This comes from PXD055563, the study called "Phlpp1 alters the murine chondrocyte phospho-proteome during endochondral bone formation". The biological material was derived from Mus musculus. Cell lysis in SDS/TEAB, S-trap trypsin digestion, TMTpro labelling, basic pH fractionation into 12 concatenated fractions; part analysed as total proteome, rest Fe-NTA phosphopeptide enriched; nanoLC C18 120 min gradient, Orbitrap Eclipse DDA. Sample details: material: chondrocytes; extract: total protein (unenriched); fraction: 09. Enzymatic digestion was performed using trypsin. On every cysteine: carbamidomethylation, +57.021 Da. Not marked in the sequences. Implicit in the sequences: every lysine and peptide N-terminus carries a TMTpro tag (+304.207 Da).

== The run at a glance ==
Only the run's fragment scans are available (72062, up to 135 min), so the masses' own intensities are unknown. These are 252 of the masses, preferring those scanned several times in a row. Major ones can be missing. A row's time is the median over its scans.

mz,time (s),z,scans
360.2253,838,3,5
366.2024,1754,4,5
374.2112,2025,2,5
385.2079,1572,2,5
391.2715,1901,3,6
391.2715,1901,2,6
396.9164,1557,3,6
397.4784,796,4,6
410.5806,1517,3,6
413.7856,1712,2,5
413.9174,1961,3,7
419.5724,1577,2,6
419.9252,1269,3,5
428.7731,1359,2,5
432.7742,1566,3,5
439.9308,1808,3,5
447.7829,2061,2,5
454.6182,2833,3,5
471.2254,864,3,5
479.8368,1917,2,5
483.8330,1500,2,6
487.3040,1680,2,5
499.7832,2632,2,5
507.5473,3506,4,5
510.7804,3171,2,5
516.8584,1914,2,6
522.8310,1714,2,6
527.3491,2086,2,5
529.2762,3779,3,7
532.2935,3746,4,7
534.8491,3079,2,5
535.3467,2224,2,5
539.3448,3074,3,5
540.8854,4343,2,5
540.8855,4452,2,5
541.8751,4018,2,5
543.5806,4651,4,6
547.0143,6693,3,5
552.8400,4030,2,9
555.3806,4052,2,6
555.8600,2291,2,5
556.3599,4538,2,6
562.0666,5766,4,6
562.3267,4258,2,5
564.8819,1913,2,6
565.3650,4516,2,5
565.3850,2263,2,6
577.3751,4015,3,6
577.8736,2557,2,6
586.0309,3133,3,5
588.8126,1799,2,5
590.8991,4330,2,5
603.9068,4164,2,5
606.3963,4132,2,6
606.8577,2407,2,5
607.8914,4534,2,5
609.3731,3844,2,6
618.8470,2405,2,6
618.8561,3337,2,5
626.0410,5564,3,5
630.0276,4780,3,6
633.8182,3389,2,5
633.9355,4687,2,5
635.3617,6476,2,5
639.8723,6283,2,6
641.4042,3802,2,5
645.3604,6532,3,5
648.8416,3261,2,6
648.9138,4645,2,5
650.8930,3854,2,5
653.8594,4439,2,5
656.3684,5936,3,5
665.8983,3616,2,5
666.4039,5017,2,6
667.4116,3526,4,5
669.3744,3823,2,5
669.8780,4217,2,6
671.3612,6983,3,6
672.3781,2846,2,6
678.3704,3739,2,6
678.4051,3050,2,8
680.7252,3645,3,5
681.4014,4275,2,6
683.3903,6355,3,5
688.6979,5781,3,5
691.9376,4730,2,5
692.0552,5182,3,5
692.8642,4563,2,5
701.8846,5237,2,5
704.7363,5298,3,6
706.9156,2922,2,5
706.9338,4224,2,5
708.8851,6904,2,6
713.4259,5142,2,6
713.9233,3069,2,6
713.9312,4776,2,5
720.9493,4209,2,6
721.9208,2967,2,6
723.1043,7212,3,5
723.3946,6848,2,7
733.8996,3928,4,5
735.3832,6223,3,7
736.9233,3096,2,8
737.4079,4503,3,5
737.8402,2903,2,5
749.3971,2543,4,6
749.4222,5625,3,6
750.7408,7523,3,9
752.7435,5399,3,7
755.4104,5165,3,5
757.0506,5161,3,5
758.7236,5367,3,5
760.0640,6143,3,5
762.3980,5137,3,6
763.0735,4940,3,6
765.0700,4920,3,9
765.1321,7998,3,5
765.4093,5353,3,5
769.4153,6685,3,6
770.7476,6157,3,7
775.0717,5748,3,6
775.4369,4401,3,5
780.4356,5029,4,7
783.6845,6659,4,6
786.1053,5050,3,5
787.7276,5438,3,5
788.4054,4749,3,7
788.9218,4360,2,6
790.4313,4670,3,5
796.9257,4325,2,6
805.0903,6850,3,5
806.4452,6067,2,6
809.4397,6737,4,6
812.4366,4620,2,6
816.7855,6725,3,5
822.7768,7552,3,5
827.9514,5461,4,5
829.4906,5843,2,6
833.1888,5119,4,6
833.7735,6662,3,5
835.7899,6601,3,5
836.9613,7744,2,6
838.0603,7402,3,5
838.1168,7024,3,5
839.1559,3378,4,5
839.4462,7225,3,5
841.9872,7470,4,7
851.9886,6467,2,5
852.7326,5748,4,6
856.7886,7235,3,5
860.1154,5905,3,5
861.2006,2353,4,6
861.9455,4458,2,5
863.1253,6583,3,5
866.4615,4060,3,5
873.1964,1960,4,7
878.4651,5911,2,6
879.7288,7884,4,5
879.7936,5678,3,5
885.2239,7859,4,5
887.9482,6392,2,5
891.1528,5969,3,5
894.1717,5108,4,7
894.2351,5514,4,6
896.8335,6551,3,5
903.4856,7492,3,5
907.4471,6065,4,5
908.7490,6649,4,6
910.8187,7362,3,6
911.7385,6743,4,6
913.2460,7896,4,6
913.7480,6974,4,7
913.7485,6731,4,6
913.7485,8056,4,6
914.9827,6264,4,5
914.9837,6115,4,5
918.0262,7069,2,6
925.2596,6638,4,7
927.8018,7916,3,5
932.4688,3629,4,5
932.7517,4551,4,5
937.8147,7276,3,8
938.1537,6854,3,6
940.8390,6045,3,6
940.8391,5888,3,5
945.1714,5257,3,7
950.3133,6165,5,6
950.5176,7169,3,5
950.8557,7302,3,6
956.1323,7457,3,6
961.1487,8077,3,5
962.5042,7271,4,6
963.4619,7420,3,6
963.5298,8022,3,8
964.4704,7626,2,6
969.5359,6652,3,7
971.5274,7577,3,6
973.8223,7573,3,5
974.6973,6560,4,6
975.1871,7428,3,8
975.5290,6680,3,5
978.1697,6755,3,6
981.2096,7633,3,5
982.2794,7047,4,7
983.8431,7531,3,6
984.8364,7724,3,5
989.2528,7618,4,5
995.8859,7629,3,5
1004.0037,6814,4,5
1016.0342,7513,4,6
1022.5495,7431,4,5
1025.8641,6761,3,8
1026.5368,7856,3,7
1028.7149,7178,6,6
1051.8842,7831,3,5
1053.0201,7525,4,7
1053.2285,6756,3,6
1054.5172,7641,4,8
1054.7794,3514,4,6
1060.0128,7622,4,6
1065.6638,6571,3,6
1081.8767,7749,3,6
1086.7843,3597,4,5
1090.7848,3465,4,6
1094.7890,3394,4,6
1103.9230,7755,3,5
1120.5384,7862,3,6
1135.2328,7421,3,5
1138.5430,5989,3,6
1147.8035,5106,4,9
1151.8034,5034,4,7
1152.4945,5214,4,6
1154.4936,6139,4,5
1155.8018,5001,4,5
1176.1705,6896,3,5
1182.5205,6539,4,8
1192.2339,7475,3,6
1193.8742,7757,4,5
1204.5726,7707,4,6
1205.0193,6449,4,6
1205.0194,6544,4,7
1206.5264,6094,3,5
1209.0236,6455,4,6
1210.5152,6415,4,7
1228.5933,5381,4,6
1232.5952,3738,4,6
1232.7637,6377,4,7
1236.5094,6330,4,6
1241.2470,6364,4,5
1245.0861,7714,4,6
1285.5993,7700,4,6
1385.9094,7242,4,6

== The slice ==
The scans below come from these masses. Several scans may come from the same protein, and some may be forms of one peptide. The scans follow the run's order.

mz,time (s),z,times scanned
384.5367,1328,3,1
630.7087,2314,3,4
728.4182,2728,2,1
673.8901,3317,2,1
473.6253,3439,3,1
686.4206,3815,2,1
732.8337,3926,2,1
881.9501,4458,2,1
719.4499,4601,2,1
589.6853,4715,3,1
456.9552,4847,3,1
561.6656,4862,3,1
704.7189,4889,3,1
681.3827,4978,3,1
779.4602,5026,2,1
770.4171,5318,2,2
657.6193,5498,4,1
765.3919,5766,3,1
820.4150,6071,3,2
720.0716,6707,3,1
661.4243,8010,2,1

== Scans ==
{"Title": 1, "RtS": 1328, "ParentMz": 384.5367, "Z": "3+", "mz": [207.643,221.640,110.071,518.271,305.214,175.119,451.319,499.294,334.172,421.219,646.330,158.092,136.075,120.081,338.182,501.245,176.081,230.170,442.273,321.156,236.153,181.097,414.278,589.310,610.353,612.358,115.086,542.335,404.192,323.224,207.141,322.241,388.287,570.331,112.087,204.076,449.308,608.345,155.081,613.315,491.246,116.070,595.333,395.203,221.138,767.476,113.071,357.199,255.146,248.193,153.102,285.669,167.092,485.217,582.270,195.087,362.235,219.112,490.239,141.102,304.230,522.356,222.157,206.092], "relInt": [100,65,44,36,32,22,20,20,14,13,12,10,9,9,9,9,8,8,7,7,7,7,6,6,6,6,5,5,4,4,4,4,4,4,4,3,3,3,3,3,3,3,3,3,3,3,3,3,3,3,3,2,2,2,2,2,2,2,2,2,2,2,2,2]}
Fragment annotation:
| m/z | ion |
|---|---|
| 221.640 | b1^2 |
| 110.071 | imm H |
| 518.271 | y4-CH4SO |
| 305.214 | intact tag |
| 175.119 | y1 |
| 499.294 | b2 |
| 421.219 | y3-CH4SO |
| 646.330 | y6-CH4SO |
| 158.092 | y1-NH3 |
| 136.075 | imm Y |
| 338.182 | y2 |
| 442.273 | b1 |
| 321.156 | y2-NH3 |
| 414.278 | a1 |
| 589.310 | y5-CH4SO |
| 542.335 | a3 |
| 570.331 | b3 |
| 112.087 | imm R-NH3 |
| 285.669 | b3^2 |
| 485.217 | y3 |
| 582.270 | y4 |
Proposed sequence: HGAPM(+15.99)YR
Chance of being right: 99%
Other possibilities: n/a

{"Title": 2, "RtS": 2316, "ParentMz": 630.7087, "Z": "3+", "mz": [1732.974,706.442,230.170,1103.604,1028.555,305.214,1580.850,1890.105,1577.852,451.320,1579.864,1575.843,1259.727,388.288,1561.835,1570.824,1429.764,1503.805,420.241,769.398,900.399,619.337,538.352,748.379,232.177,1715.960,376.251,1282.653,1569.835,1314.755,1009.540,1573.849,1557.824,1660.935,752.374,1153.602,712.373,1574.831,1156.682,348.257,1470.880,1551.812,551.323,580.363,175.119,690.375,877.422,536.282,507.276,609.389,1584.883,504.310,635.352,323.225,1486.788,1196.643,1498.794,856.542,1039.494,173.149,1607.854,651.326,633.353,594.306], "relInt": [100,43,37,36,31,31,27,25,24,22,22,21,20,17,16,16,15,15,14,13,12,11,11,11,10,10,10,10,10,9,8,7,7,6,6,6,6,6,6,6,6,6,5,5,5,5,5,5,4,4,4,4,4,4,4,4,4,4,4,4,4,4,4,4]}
Fragment annotation:
| m/z | ion |
|---|---|
| 706.442 | y4 |
| 305.214 | intact tag |
| 1890.105 | precursor |
| 451.320 | y1 |
| 420.241 | b1 |
| 538.352 | y2 |
| 752.374 | b5 |
| 1470.880 | y9 |
| 507.276 | b2 |
| 609.389 | y3 |
| 651.326 | b4 |
| 594.306 | b3 |
Proposed sequence: DSSGTKPASK
Chance of being right: 90%
Other possibilities: n/a

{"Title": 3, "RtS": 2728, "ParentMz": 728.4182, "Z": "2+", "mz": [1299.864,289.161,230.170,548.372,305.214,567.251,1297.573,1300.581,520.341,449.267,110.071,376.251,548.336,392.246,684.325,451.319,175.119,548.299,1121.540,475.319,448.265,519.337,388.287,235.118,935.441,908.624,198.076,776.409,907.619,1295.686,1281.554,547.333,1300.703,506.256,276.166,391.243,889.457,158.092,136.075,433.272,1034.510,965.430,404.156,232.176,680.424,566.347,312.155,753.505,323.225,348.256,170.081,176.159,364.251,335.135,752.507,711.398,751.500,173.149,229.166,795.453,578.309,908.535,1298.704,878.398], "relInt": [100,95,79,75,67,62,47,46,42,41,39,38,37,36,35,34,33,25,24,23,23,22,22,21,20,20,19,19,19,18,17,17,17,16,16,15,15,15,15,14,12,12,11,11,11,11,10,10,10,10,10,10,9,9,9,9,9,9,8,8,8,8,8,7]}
Fragment annotation:
| m/z | ion |
|---|---|
| 305.214 | intact tag |
| 451.319 | y1 |
| 548.299 | b2 |
| 776.409 | b4 |
| 433.272 | b1 |
| 680.424 | y3 |
| 795.453 | y4 |
| 908.535 | y5 |
Proposed sequence: QDIDTQK
Chance of being right: 85%
Other possibilities: n/a
Probably co-isolated: GESPVDYDGGR (2+, m/z 728.36): y1 175.119, y3 289.161, y5 567.251, b3 578.309, y8 878.398, b6 889.457, y9 965.430

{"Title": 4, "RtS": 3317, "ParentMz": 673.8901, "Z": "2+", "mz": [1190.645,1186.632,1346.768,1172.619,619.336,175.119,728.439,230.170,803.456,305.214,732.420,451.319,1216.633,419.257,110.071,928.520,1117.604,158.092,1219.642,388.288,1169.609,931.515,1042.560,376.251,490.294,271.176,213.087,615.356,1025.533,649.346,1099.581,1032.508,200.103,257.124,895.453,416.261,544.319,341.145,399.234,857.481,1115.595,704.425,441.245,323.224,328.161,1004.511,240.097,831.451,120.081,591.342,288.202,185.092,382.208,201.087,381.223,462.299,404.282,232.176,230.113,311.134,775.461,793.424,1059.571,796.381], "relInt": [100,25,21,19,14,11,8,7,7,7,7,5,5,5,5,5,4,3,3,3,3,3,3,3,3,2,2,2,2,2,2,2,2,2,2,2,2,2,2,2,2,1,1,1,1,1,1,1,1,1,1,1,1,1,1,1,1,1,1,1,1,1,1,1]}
Fragment annotation:
| m/z | ion |
|---|---|
| 1346.768 | precursor |
| 619.336 | b3 |
| 175.119 | y1 |
| 728.439 | y6 |
| 803.456 | b5 |
| 305.214 | intact tag |
| 732.420 | b4 |
| 419.257 | b1 |
| 928.520 | y8 |
| 158.092 | y1-NH3 |
| 931.515 | b6 |
| 490.294 | b2 |
| 271.176 | y2-NH3 |
| 615.356 | y5 |
| 416.261 | y3 |
| 544.319 | y4 |
| 399.234 | y3-NH3 |
| 857.481 | y7 |
| 704.425 | a4 |
| 441.245 | IAQQ internal |
| 328.161 | AQQ internal |
| 591.342 | a3 |
| 288.202 | y2 |
| 462.299 | a2 |
| 775.461 | a5 |
| 1059.571 | b7 |
Proposed sequence: NAEIAQQLR
Chance of being right: 99%
Other possibilities: n/a

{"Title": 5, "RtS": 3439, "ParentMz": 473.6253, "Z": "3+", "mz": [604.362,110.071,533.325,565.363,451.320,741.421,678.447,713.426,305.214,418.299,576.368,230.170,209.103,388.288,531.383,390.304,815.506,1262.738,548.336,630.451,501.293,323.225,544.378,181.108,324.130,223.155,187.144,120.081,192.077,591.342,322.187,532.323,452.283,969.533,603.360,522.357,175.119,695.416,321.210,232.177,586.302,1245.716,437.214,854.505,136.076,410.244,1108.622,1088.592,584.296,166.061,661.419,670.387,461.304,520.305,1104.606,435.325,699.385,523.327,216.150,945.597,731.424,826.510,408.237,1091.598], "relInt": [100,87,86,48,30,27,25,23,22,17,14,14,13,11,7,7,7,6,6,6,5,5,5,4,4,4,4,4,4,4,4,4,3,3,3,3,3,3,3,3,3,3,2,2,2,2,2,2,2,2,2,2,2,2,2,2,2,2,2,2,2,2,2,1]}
Fragment annotation:
| m/z | ion |
|---|---|
| 604.362 | b3 |
| 110.071 | imm H |
| 533.325 | b2 |
| 565.363 | y2 |
| 451.320 | y1 |
| 741.421 | b4 |
| 678.447 | y3 |
| 713.426 | a4 |
| 305.214 | intact tag |
| 418.299 | b1 |
| 576.368 | a3 |
| 209.103 | AH internal |
| 390.304 | a1 |
| 815.506 | y4 |
| 548.336 | y2-NH3 |
| 501.293 | y6^2 |
| 181.108 | AH-CO internal |
| 324.130 | DAH internal |
| 322.187 | AHL internal |
| 437.214 | DAHL internal |
| 854.505 | b5 |
| 661.419 | y3-NH3 |
| 826.510 | a5 |
Proposed sequence: IDAHLNK
Chance of being right: 99%
Other possibilities: n/a

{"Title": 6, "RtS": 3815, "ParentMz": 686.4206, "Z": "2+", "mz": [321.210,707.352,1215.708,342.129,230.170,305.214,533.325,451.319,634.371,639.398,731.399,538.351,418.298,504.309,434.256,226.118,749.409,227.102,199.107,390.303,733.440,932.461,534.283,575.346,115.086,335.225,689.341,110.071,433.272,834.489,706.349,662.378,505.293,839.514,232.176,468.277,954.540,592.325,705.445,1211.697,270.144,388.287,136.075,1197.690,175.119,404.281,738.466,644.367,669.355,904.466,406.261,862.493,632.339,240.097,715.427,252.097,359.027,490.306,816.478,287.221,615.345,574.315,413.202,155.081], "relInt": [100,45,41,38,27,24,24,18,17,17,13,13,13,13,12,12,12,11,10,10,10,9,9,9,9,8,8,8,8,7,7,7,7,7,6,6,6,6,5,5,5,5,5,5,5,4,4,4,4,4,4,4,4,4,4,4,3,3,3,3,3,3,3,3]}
Fragment annotation:
| m/z | ion |
|---|---|
| 305.214 | intact tag |
| 533.325 | b2 |
| 451.319 | y1 |
| 634.371 | b3 |
| 639.398 | y3 |
| 538.351 | y2 |
| 418.298 | b1 |
| 390.303 | a1 |
| 733.440 | b4 |
| 834.489 | b5 |
| 839.514 | y5 |
| 954.540 | y6 |
| 705.445 | a4 |
| 738.466 | y4 |
| 715.427 | b4-H2O |
| 816.478 | b5-H2O |
Proposed sequence: LDTVTSK
Chance of being right: 99%
Other possibilities: n/a

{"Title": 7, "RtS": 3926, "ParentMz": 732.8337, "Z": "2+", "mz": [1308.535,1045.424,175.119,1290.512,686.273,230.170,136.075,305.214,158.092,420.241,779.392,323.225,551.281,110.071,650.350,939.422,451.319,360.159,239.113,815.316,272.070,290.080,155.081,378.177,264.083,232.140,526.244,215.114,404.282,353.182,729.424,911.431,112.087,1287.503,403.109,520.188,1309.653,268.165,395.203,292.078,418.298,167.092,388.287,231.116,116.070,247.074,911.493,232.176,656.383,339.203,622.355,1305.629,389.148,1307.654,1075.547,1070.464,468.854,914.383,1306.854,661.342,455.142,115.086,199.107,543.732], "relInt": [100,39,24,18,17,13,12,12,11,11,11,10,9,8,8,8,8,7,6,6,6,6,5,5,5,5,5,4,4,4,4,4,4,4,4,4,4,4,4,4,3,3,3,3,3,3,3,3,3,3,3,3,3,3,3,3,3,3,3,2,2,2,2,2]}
Fragment annotation:
| m/z | ion |
|---|---|
| 1045.424 | y8 |
| 175.119 | y1 |
| 686.273 | y5 |
| 136.075 | imm Y |
| 305.214 | intact tag |
| 158.092 | y1-NH3 |
| 420.241 | b1 |
| 779.392 | b4 |
| 551.281 | b2 |
| 650.350 | b3 |
| 939.422 | b5 |
| 360.159 | MVE internal |
| 815.316 | y6 |
| 378.177 | y3-NH3 |
| 232.140 | y2 |
| 526.244 | y4 |
| 215.114 | y2-NH3 |
| 911.431 | a5 |
| 112.087 | imm R-NH3 |
| 520.188 | MVEC internal |
| 395.203 | y3 |
| 622.355 | a3 |
| 389.148 | VEC internal |
| 1070.464 | b6 |
| 914.383 | y7 |
| 455.142 | CMY internal |
Proposed sequence: DMVECMYGR
Chance of being right: 99%
Other possibilities: n/a

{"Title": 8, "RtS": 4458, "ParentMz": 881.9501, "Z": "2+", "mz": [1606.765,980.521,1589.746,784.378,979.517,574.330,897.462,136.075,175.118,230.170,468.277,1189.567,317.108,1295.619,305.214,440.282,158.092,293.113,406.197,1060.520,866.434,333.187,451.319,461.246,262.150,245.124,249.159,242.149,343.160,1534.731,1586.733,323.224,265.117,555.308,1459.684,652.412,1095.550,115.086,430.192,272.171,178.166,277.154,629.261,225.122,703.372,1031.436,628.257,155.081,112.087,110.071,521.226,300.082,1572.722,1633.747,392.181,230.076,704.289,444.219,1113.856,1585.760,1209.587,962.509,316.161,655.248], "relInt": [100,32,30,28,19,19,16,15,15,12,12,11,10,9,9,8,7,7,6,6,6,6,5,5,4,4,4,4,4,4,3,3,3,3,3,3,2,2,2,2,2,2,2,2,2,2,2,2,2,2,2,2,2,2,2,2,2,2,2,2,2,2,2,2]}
Fragment annotation:
| m/z | ion |
|---|---|
| 784.378 | b4 |
| 979.517 | y8 |
| 574.330 | y5 |
| 897.462 | b5 |
| 136.075 | imm Y |
| 175.118 | y1 |
| 468.277 | b1 |
| 1189.567 | b7 |
| 317.108 | SND internal |
| 1295.619 | y11 |
| 305.214 | intact tag |
| 440.282 | a1 |
| 158.092 | y1-NH3 |
| 293.113 | YE internal |
| 406.197 | LYE internal |
| 1060.520 | b6 |
| 866.434 | y7 |
| 333.187 | y3 |
| 461.246 | y4 |
| 262.150 | y2 |
| 245.124 | y2-NH3 |
| 249.159 | LY-CO internal |
| 242.149 | LQ internal |
| 343.160 | NDL internal |
| 265.117 | YE-CO internal |
| 555.308 | b2 |
| 430.192 | SNDL internal |
| 277.154 | LY internal |
| 703.372 | y6 |
| 112.087 | imm R-NH3 |
| 521.226 | DLYE internal |
| 392.181 | DLY internal |
| 230.076 | ND internal |
| 444.219 | y4-NH3 |
| 316.161 | y3-NH3 |
Proposed sequence: YSNDLYELQASR
Chance of being right: 99%
Other possibilities: n/a

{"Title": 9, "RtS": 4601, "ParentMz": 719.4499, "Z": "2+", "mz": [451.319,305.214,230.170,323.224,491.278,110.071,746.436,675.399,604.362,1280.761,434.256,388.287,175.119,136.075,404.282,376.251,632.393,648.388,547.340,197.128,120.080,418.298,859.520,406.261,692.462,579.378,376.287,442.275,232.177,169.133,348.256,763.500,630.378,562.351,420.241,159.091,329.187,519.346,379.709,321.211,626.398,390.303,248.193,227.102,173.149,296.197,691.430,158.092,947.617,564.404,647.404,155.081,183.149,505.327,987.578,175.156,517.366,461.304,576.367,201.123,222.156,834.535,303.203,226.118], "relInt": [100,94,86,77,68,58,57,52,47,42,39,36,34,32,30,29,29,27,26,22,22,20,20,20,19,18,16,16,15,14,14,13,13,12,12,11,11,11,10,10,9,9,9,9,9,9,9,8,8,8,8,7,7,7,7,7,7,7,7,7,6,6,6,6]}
Fragment annotation:
| m/z | ion |
|---|---|
| 451.319 | y1 |
| 305.214 | intact tag |
| 491.278 | b2 |
| 746.436 | b5 |
| 675.399 | b4 |
| 604.362 | b3 |
| 376.251 | b1 |
| 859.520 | b6 |
| 692.462 | y3 |
| 579.378 | y2 |
| 348.256 | a1 |
| 763.500 | y4 |
| 562.351 | y2-NH3 |
| 947.617 | y6 |
| 647.404 | a4 |
| 987.578 | b7 |
| 576.367 | a3 |
| 834.535 | y5 |
Proposed sequence: ADLAALQK
Chance of being right: 99%
Other possibilities: n/a

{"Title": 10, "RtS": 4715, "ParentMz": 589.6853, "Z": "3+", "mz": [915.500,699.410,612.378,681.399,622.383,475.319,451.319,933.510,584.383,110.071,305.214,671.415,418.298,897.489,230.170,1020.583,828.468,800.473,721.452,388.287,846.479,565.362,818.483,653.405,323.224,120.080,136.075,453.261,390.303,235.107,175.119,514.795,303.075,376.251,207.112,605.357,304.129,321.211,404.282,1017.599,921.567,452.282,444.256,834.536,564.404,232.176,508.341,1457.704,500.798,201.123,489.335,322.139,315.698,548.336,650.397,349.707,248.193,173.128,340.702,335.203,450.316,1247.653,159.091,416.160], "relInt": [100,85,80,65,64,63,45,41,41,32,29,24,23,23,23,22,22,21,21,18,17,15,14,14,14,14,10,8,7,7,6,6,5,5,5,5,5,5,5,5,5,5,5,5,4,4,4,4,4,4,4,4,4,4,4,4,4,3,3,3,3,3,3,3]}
Fragment annotation:
| m/z | ion |
|---|---|
| 915.500 | b6-H2O |
| 699.410 | b4 |
| 612.378 | b3 |
| 681.399 | b4-H2O |
| 622.383 | y3 |
| 475.319 | b2 |
| 451.319 | y1 |
| 933.510 | b6 |
| 584.383 | a3 |
| 110.071 | imm H |
| 305.214 | intact tag |
| 671.415 | a4 |
| 418.298 | b1 |
| 828.468 | b5-H2O |
| 721.452 | y4 |
| 846.479 | b5 |
| 565.362 | y2 |
| 818.483 | a5 |
| 120.080 | imm F |
| 390.303 | a1 |
| 235.107 | SF internal |
| 514.795 | b7-H2O^2 |
| 207.112 | SF-CO internal |
| 605.357 | y3-NH3 |
| 304.129 | SFS-H2O internal |
| 921.567 | y6 |
| 452.282 | y6-H2O^2 |
| 834.536 | y5 |
| 201.123 | SL internal |
| 322.139 | SFS internal |
| 548.336 | y2-NH3 |
| 173.128 | SL-CO internal |
Proposed sequence: LGHSFSLVGNK
Chance of being right: 99%
Other possibilities: n/a

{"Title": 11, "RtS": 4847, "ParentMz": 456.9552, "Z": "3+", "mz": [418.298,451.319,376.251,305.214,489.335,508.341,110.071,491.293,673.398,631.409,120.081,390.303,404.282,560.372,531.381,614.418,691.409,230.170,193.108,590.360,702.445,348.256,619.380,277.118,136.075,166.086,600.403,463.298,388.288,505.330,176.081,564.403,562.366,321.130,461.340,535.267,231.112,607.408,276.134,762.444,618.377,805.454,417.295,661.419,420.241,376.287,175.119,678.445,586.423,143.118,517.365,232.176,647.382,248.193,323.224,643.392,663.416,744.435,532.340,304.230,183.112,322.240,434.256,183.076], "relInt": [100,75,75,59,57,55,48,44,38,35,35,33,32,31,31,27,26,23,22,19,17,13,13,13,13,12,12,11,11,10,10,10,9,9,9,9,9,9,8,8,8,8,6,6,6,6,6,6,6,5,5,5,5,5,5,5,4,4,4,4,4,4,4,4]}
Fragment annotation:
| m/z | ion |
|---|---|
| 451.319 | y1 |
| 305.214 | intact tag |
| 508.341 | y2 |
| 491.293 | b1 |
| 673.398 | b3-H2O |
| 691.409 | b3 |
| 590.360 | b2 |
| 463.298 | a1 |
| 562.366 | a2 |
| 607.408 | y3 |
| 762.444 | b4 |
| 661.419 | y4-NH3 |
| 678.445 | y4 |
| 663.416 | a3 |
| 744.435 | b4-H2O |
Proposed sequence: WVTAVGK
Chance of being right: 99%
Other possibilities: n/a

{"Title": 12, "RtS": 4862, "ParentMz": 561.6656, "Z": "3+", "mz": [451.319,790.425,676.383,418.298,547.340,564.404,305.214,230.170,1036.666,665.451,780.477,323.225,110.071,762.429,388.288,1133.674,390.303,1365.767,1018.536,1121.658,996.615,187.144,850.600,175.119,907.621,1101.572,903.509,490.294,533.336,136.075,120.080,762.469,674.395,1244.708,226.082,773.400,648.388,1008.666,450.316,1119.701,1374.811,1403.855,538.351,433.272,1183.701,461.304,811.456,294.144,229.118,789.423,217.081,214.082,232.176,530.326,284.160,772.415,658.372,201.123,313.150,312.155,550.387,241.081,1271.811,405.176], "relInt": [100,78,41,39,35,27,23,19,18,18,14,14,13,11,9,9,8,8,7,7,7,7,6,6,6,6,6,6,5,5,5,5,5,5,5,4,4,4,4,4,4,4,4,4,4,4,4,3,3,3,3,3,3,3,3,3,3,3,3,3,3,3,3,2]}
Fragment annotation:
| m/z | ion |
|---|---|
| 451.319 | y1 |
| 790.425 | b4 |
| 676.383 | b3 |
| 418.298 | b1 |
| 547.340 | b2 |
| 564.404 | y2 |
| 305.214 | intact tag |
| 665.451 | y3 |
| 780.477 | y4 |
| 762.429 | a4 |
| 390.303 | a1 |
| 1018.536 | b6 |
| 1101.572 | b7-H2O |
| 903.509 | b5 |
| 762.469 | y4-H2O |
| 773.400 | b4-NH3 |
| 648.388 | a3 |
| 229.118 | ID internal |
| 217.081 | DT internal |
| 772.415 | b4-H2O |
| 658.372 | b3-H2O |
| 201.123 | ID-CO internal |
Proposed sequence: LEENIDTIK
Chance of being right: 99%
Other possibilities: n/a

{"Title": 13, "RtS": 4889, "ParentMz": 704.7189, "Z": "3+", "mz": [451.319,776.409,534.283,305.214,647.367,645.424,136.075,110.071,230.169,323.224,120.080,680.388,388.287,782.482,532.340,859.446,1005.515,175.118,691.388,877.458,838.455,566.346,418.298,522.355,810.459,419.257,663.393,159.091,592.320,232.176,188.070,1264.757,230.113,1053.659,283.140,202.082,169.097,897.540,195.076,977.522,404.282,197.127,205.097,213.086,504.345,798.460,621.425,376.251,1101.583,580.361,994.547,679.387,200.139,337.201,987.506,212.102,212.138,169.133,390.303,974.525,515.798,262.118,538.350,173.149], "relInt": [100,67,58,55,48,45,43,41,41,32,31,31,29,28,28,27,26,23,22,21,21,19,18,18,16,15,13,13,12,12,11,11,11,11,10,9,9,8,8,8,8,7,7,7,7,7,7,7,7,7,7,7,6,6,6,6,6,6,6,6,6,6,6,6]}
Fragment annotation:
| m/z | ion |
|---|---|
| 451.319 | y1 |
| 776.409 | b4 |
| 534.283 | b2 |
| 305.214 | intact tag |
| 647.367 | b3 |
| 680.388 | y3 |
| 859.446 | b5-H2O |
| 1005.515 | b6 |
| 877.458 | b5 |
| 566.346 | y2 |
| 419.257 | b1 |
| 977.522 | y6-NH3 |
| 994.547 | y6 |
| 987.506 | b6-H2O |
Proposed sequence: NDLETQISNLNDK
Chance of being right: 99%
Other possibilities: n/a

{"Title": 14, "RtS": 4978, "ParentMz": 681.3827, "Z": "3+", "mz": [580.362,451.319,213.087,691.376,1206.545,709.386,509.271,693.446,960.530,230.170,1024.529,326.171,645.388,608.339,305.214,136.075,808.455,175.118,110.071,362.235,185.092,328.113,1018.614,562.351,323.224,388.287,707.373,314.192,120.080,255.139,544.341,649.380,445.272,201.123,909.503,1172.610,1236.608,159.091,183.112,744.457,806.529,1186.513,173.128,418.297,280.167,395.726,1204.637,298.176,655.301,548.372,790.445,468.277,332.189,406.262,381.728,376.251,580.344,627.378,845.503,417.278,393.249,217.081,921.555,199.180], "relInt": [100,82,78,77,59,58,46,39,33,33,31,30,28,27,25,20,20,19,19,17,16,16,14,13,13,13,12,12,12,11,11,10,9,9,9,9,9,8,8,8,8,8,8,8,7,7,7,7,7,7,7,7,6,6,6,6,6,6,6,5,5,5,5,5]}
Fragment annotation:
| m/z | ion |
|---|---|
| 580.362 | y2 |
| 451.319 | y1 |
| 213.087 | DP internal |
| 691.376 | b4-H2O |
| 709.386 | b4 |
| 509.271 | b2 |
| 693.446 | y3 |
| 960.530 | b7-CH4SO |
| 1024.529 | b7 |
| 326.171 | PDL internal |
| 645.388 | b4-CH4SO |
| 608.339 | b3 |
| 305.214 | intact tag |
| 808.455 | b5 |
| 362.235 | b1 |
| 185.092 | DP-CO internal |
| 328.113 | DPD internal |
| 1018.614 | y6 |
| 562.351 | y2-H2O |
| 544.341 | b3-CH4SO |
| 445.272 | b2-CH4SO |
| 201.123 | VT internal |
| 909.503 | b6 |
| 1172.610 | b9-CH4SO |
| 1236.608 | b9 |
| 183.112 | VT-H2O internal |
| 744.457 | b5-CH4SO |
| 806.529 | y4 |
| 173.128 | VT-CO internal |
| 790.445 | b5-H2O |
| 580.344 | a3 |
| 845.503 | b6-CH4SO |
| 217.081 | TD internal |
| 921.555 | y5 |
Proposed sequence: GM(+15.99)VTVTDPDLIEK
Chance of being right: 99%
Other possibilities: n/a

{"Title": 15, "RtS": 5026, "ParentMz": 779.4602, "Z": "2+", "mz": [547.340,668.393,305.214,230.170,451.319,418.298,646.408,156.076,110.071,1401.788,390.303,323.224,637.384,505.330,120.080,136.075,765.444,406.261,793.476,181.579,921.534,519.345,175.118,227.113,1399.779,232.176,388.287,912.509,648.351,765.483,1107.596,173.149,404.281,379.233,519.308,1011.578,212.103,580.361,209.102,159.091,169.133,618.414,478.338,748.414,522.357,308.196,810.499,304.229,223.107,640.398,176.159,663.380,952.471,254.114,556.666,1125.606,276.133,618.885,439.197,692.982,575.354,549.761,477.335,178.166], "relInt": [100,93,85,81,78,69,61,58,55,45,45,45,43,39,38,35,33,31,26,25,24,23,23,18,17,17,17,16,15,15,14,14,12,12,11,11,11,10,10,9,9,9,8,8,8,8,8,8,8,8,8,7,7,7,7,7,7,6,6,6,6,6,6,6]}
Fragment annotation:
| m/z | ion |
|---|---|
| 547.340 | b2 |
| 305.214 | intact tag |
| 451.319 | y1 |
| 418.298 | b1 |
| 646.408 | b3 |
| 390.303 | a1 |
| 637.384 | y3 |
| 120.080 | imm F |
| 765.444 | y4 |
| 793.476 | b4 |
| 921.534 | b5 |
| 519.345 | a2 |
| 912.509 | y5 |
| 765.483 | a4 |
| 1107.596 | b7 |
| 1011.578 | y6 |
| 580.361 | y2 |
| 618.414 | a3 |
| 748.414 | y4-NH3 |
Proposed sequence: LEVFQGEK
Chance of being right: 99%
Other possibilities: n/a

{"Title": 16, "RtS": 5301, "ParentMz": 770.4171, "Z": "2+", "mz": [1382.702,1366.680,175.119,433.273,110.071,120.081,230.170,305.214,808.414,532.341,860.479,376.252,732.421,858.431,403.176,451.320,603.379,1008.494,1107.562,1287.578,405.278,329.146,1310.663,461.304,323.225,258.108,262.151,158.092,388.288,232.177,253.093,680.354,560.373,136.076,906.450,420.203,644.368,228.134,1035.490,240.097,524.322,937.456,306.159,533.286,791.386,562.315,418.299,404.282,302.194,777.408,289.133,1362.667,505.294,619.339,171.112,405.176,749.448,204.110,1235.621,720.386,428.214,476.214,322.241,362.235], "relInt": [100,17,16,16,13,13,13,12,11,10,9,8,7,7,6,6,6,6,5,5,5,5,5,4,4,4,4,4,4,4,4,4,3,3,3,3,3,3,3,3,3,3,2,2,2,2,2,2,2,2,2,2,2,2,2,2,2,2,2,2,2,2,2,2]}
Fragment annotation:
| m/z | ion |
|---|---|
| 175.119 | y1 |
| 433.273 | b1 |
| 120.081 | imm F |
| 305.214 | intact tag |
| 808.414 | y6 |
| 532.341 | b2 |
| 860.479 | b5 |
| 732.421 | b4 |
| 403.176 | y3-NH3 |
| 603.379 | b3 |
| 1008.494 | y8 |
| 1107.562 | y9 |
| 405.278 | a1 |
| 329.146 | AEQ internal |
| 158.092 | y1-NH3 |
| 680.354 | y5 |
| 420.203 | y3 |
| 937.456 | y7 |
| 306.159 | y2 |
| 533.286 | y4 |
| 791.386 | y6-NH3 |
| 289.133 | y2-NH3 |
| 405.176 | EQF internal |
| 428.214 | VAEQ internal |
| 476.214 | AEQF internal |
Proposed sequence: QVAEQFLNMR
Chance of being right: 99%
Other possibilities: n/a

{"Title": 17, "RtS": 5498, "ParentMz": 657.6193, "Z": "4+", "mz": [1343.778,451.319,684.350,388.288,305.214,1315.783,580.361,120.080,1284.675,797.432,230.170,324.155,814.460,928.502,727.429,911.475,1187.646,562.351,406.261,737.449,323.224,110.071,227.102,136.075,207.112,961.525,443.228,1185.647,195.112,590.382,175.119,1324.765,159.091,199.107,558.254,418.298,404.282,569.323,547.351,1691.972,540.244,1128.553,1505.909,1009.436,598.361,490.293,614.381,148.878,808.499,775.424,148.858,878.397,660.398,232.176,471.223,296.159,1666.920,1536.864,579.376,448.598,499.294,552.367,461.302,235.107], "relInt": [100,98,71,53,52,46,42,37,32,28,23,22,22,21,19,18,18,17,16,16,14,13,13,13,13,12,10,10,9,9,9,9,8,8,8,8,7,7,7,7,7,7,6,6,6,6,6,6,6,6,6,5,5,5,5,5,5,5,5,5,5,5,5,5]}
Fragment annotation:
| m/z | ion |
|---|---|
| 1343.778 | b6 |
| 451.319 | y1 |
| 684.350 | b3 |
| 305.214 | intact tag |
| 1315.783 | a6 |
| 580.361 | y2 |
| 120.080 | imm F |
| 1284.675 | y8 |
| 797.432 | b4 |
| 324.155 | PPE internal |
| 814.460 | y4 |
| 727.429 | y3 |
| 911.475 | b5 |
| 562.351 | y2-H2O |
| 406.261 | b1 |
| 227.102 | PE internal |
| 136.075 | imm Y |
| 207.112 | FS-CO internal |
| 961.525 | y5 |
| 195.112 | PP internal |
| 199.107 | PE-CO internal |
| 558.254 | PPEFS internal |
| 569.323 | b2 |
| 547.351 | NK internal |
| 471.223 | PPEF internal |
| 1666.920 | b9 |
| 235.107 | FS internal |
Proposed sequence: TYDLNKPPEFSFEK
Chance of being right: 99%
Other possibilities: n/a

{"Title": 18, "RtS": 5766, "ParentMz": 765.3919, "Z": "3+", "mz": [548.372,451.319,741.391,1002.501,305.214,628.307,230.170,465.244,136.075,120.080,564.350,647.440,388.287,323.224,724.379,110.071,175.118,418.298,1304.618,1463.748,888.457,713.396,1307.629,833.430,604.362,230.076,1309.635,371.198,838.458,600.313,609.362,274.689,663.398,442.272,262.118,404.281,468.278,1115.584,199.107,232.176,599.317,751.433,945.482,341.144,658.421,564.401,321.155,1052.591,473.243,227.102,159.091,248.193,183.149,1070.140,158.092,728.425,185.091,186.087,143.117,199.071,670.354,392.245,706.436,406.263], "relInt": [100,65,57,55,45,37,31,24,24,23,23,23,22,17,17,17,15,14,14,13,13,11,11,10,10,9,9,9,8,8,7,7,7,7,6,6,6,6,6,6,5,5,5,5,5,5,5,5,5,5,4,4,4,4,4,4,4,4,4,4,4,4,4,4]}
Fragment annotation:
| m/z | ion |
|---|---|
| 548.372 | y2 |
| 451.319 | y1 |
| 741.391 | b3 |
| 1002.501 | b6 |
| 305.214 | intact tag |
| 628.307 | b2 |
| 465.244 | b1 |
| 136.075 | imm Y |
| 120.080 | imm F |
| 888.457 | b4 |
| 713.396 | a3 |
| 230.076 | ND internal |
| 600.313 | a2 |
| 274.689 | y2^2 |
| 663.398 | y3 |
| 262.118 | FGG internal |
| 1115.584 | b7 |
| 945.482 | b5 |
| 158.092 | AN-CO internal |
| 186.087 | AN internal |
Proposed sequence: CYLFGGLANDSEDPK
Chance of being right: 99%
Other possibilities: n/a

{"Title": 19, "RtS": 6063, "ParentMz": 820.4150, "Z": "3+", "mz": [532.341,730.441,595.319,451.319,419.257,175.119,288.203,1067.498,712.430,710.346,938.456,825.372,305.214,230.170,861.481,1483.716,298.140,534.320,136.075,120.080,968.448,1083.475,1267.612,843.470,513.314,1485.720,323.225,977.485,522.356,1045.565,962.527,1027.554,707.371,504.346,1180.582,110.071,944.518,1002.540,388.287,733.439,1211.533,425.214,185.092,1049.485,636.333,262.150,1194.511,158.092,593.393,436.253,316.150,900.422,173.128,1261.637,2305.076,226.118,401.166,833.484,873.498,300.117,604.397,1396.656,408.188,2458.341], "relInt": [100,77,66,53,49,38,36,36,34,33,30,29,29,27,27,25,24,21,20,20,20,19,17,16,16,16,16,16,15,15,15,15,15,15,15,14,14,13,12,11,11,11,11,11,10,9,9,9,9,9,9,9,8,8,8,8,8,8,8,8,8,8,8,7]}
Fragment annotation:
| m/z | ion |
|---|---|
| 532.341 | b2 |
| 730.441 | b4 |
| 595.319 | y5 |
| 419.257 | b1 |
| 175.119 | y1 |
| 1067.498 | y9 |
| 712.430 | b4-H2O |
| 710.346 | y6 |
| 938.456 | y8 |
| 825.372 | y7 |
| 305.214 | intact tag |
| 861.481 | b5 |
| 136.075 | imm Y |
| 1267.612 | y11 |
| 843.470 | b5-H2O |
| 1045.565 | b7-H2O |
| 962.527 | b6 |
| 504.346 | a2 |
| 1180.582 | y10 |
| 944.518 | b6-H2O |
| 425.214 | y3 |
| 1049.485 | y9-H2O |
| 262.150 | y2 |
| 158.092 | y1-NH3 |
| 1261.637 | b9-H2O |
| 401.166 | IDDG internal |
| 833.484 | a5 |
| 1396.656 | y12 |
| 408.188 | y3-NH3 |
Proposed sequence: NLPTMTTESLEIDDGLYSR
Chance of being right: 99%
Other possibilities: n/a

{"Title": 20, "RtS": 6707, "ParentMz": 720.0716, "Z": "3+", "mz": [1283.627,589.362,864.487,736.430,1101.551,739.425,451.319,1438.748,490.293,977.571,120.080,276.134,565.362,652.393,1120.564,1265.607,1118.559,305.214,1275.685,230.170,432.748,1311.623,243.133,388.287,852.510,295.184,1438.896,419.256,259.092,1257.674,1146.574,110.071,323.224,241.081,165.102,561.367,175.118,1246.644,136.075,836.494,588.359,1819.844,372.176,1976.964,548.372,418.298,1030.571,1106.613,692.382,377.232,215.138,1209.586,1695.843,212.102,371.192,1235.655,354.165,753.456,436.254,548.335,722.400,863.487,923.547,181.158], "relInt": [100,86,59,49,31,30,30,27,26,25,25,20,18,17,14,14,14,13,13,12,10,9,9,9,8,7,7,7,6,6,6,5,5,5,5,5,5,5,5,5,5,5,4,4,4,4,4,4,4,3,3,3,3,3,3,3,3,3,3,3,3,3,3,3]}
Fragment annotation:
| m/z | ion |
|---|---|
| 589.362 | b3 |
| 864.487 | b5 |
| 736.430 | b4 |
| 739.425 | y4 |
| 451.319 | y1 |
| 490.293 | b2 |
| 977.571 | b6 |
| 120.080 | imm F |
| 276.134 | FQ internal |
| 565.362 | y2 |
| 652.393 | y3 |
| 305.214 | intact tag |
| 243.133 | LE internal |
| 852.510 | y5 |
| 419.256 | b1 |
| 259.092 | EE internal |
| 241.081 | EE-H2O internal |
| 561.367 | a3 |
| 836.494 | a5 |
| 372.176 | LEE internal |
| 1106.613 | b7 |
| 215.138 | LE-CO internal |
| 371.192 | QLE internal |
| 1235.655 | b8 |
| 354.165 | LEE-H2O internal |
| 548.335 | y2-NH3 |
| 722.400 | y4-NH3 |
| 923.547 | y6 |
Proposed sequence: NAVFQLEEALSSNK
Chance of being right: 99%
Other possibilities: n/a

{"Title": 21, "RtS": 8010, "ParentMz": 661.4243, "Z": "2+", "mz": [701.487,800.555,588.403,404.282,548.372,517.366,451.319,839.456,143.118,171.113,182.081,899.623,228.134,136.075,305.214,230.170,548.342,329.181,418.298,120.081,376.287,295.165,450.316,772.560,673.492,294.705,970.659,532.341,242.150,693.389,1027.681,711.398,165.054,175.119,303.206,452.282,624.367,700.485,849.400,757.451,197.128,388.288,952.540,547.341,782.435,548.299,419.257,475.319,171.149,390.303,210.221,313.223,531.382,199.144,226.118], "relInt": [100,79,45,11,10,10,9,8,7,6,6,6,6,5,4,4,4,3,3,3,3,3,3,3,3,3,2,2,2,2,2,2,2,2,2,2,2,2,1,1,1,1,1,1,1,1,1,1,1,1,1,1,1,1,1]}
Fragment annotation:
| m/z | ion |
|---|---|
| 701.487 | b4 |
| 800.555 | b5 |
| 588.403 | b3 |
| 404.282 | b1 |
| 517.366 | b2 |
| 143.118 | VA-CO internal |
| 171.113 | VA internal |
| 182.081 | y1 |
| 899.623 | b6 |
| 228.134 | VAG internal |
| 136.075 | imm Y |
| 305.214 | intact tag |
| 376.287 | a1 |
| 295.165 | y2 |
| 772.560 | a5 |
| 673.492 | a4 |
| 970.659 | b7 |
| 242.150 | AGL internal |
| 1027.681 | b8 |
| 171.149 | VV-CO internal |
| 199.144 | VV internal |
Proposed sequence: VLALVVAGLY
Chance of being right: 99%
Other possibilities: n/a

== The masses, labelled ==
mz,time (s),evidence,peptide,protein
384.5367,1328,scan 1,HGAPM(+15.99)YR,Slc35b2
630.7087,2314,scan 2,DSSGTKPASK,Hcfc1
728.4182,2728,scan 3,QDIDTQK,Rad50
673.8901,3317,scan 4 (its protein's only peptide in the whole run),NAEIAQQLR,Oxa1l (rests on one peptide)
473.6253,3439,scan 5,IDAHLNK,Uba6
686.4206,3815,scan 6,LDTVTSK,Rad50
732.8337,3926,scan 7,DMVECMYGR,Prkg2
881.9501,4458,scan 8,YSNDLYELQASR,Hcfc1
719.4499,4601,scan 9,ADLAALQK,Uaca
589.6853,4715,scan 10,LGHSFSLVGNK,Hcfc1
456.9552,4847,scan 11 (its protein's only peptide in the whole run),WVTAVGK,Ptges2 (rests on one peptide)
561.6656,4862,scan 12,LEENIDTIK,Rad50
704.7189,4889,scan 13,NDLETQISNLNDK,Uaca
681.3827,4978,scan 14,GM(+15.99)VTVTDPDLIEK,Uba6
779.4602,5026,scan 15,LEVFQGEK,Prkg2
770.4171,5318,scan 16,QVAEQFLNMR,Uqcrc2
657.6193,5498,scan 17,TYDLNKPPEFSFEK,Prkg2
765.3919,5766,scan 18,CYLFGGLANDSEDPK,Hcfc1
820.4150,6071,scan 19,NLPTMTTESLEIDDGLYSR,Uba6
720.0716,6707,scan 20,NAVFQLEEALSSNK,Uba6
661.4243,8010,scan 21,VLALVVAGLY,Slc35b2

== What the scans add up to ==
- Scans 1 and 21: 2 peptides of Adenosine 3'-phospho 5'-phosphosulfate transporter 1 (Slc35b2, Q91ZN5). These scans cover residues 161-170 and 179-185 of its 431 residues.
- Scans 2, 8, 10 and 18: 4 peptides of Host cell factor 1 (Hcfc1, Q61191). These scans cover residues 106-117, 138-163 and 2016-2025 of its 2045 residues.
- Scans 3, 6 and 12: 3 peptides of DNA repair protein RAD50 (Rad50, P70388). These scans cover residues 839-845, 1006-1012 and 1060-1068 of its 1312 residues.
- Scans 5, 14, 19 and 20: 4 peptides of Ubiquitin-like modifier-activating enzyme 6 (Uba6, Q8C7R4). These scans cover residues 28-46, 491-503, 538-544 and 823-836 of its 1053 residues.
- Scans 7, 15 and 17: 3 peptides of cGMP-dependent protein kinase (Prkg2, Q8CAH8). These scans cover residues 133-146, 179-187 and 213-220 of its 762 residues.
- Scans 9 and 13: 2 peptides of Uveal autoantigen with coiled-coil domains and ankyrin repeats (Uaca, Q8CGB3). These scans cover residues 1037-1044 and 1236-1248 of its 1411 residues.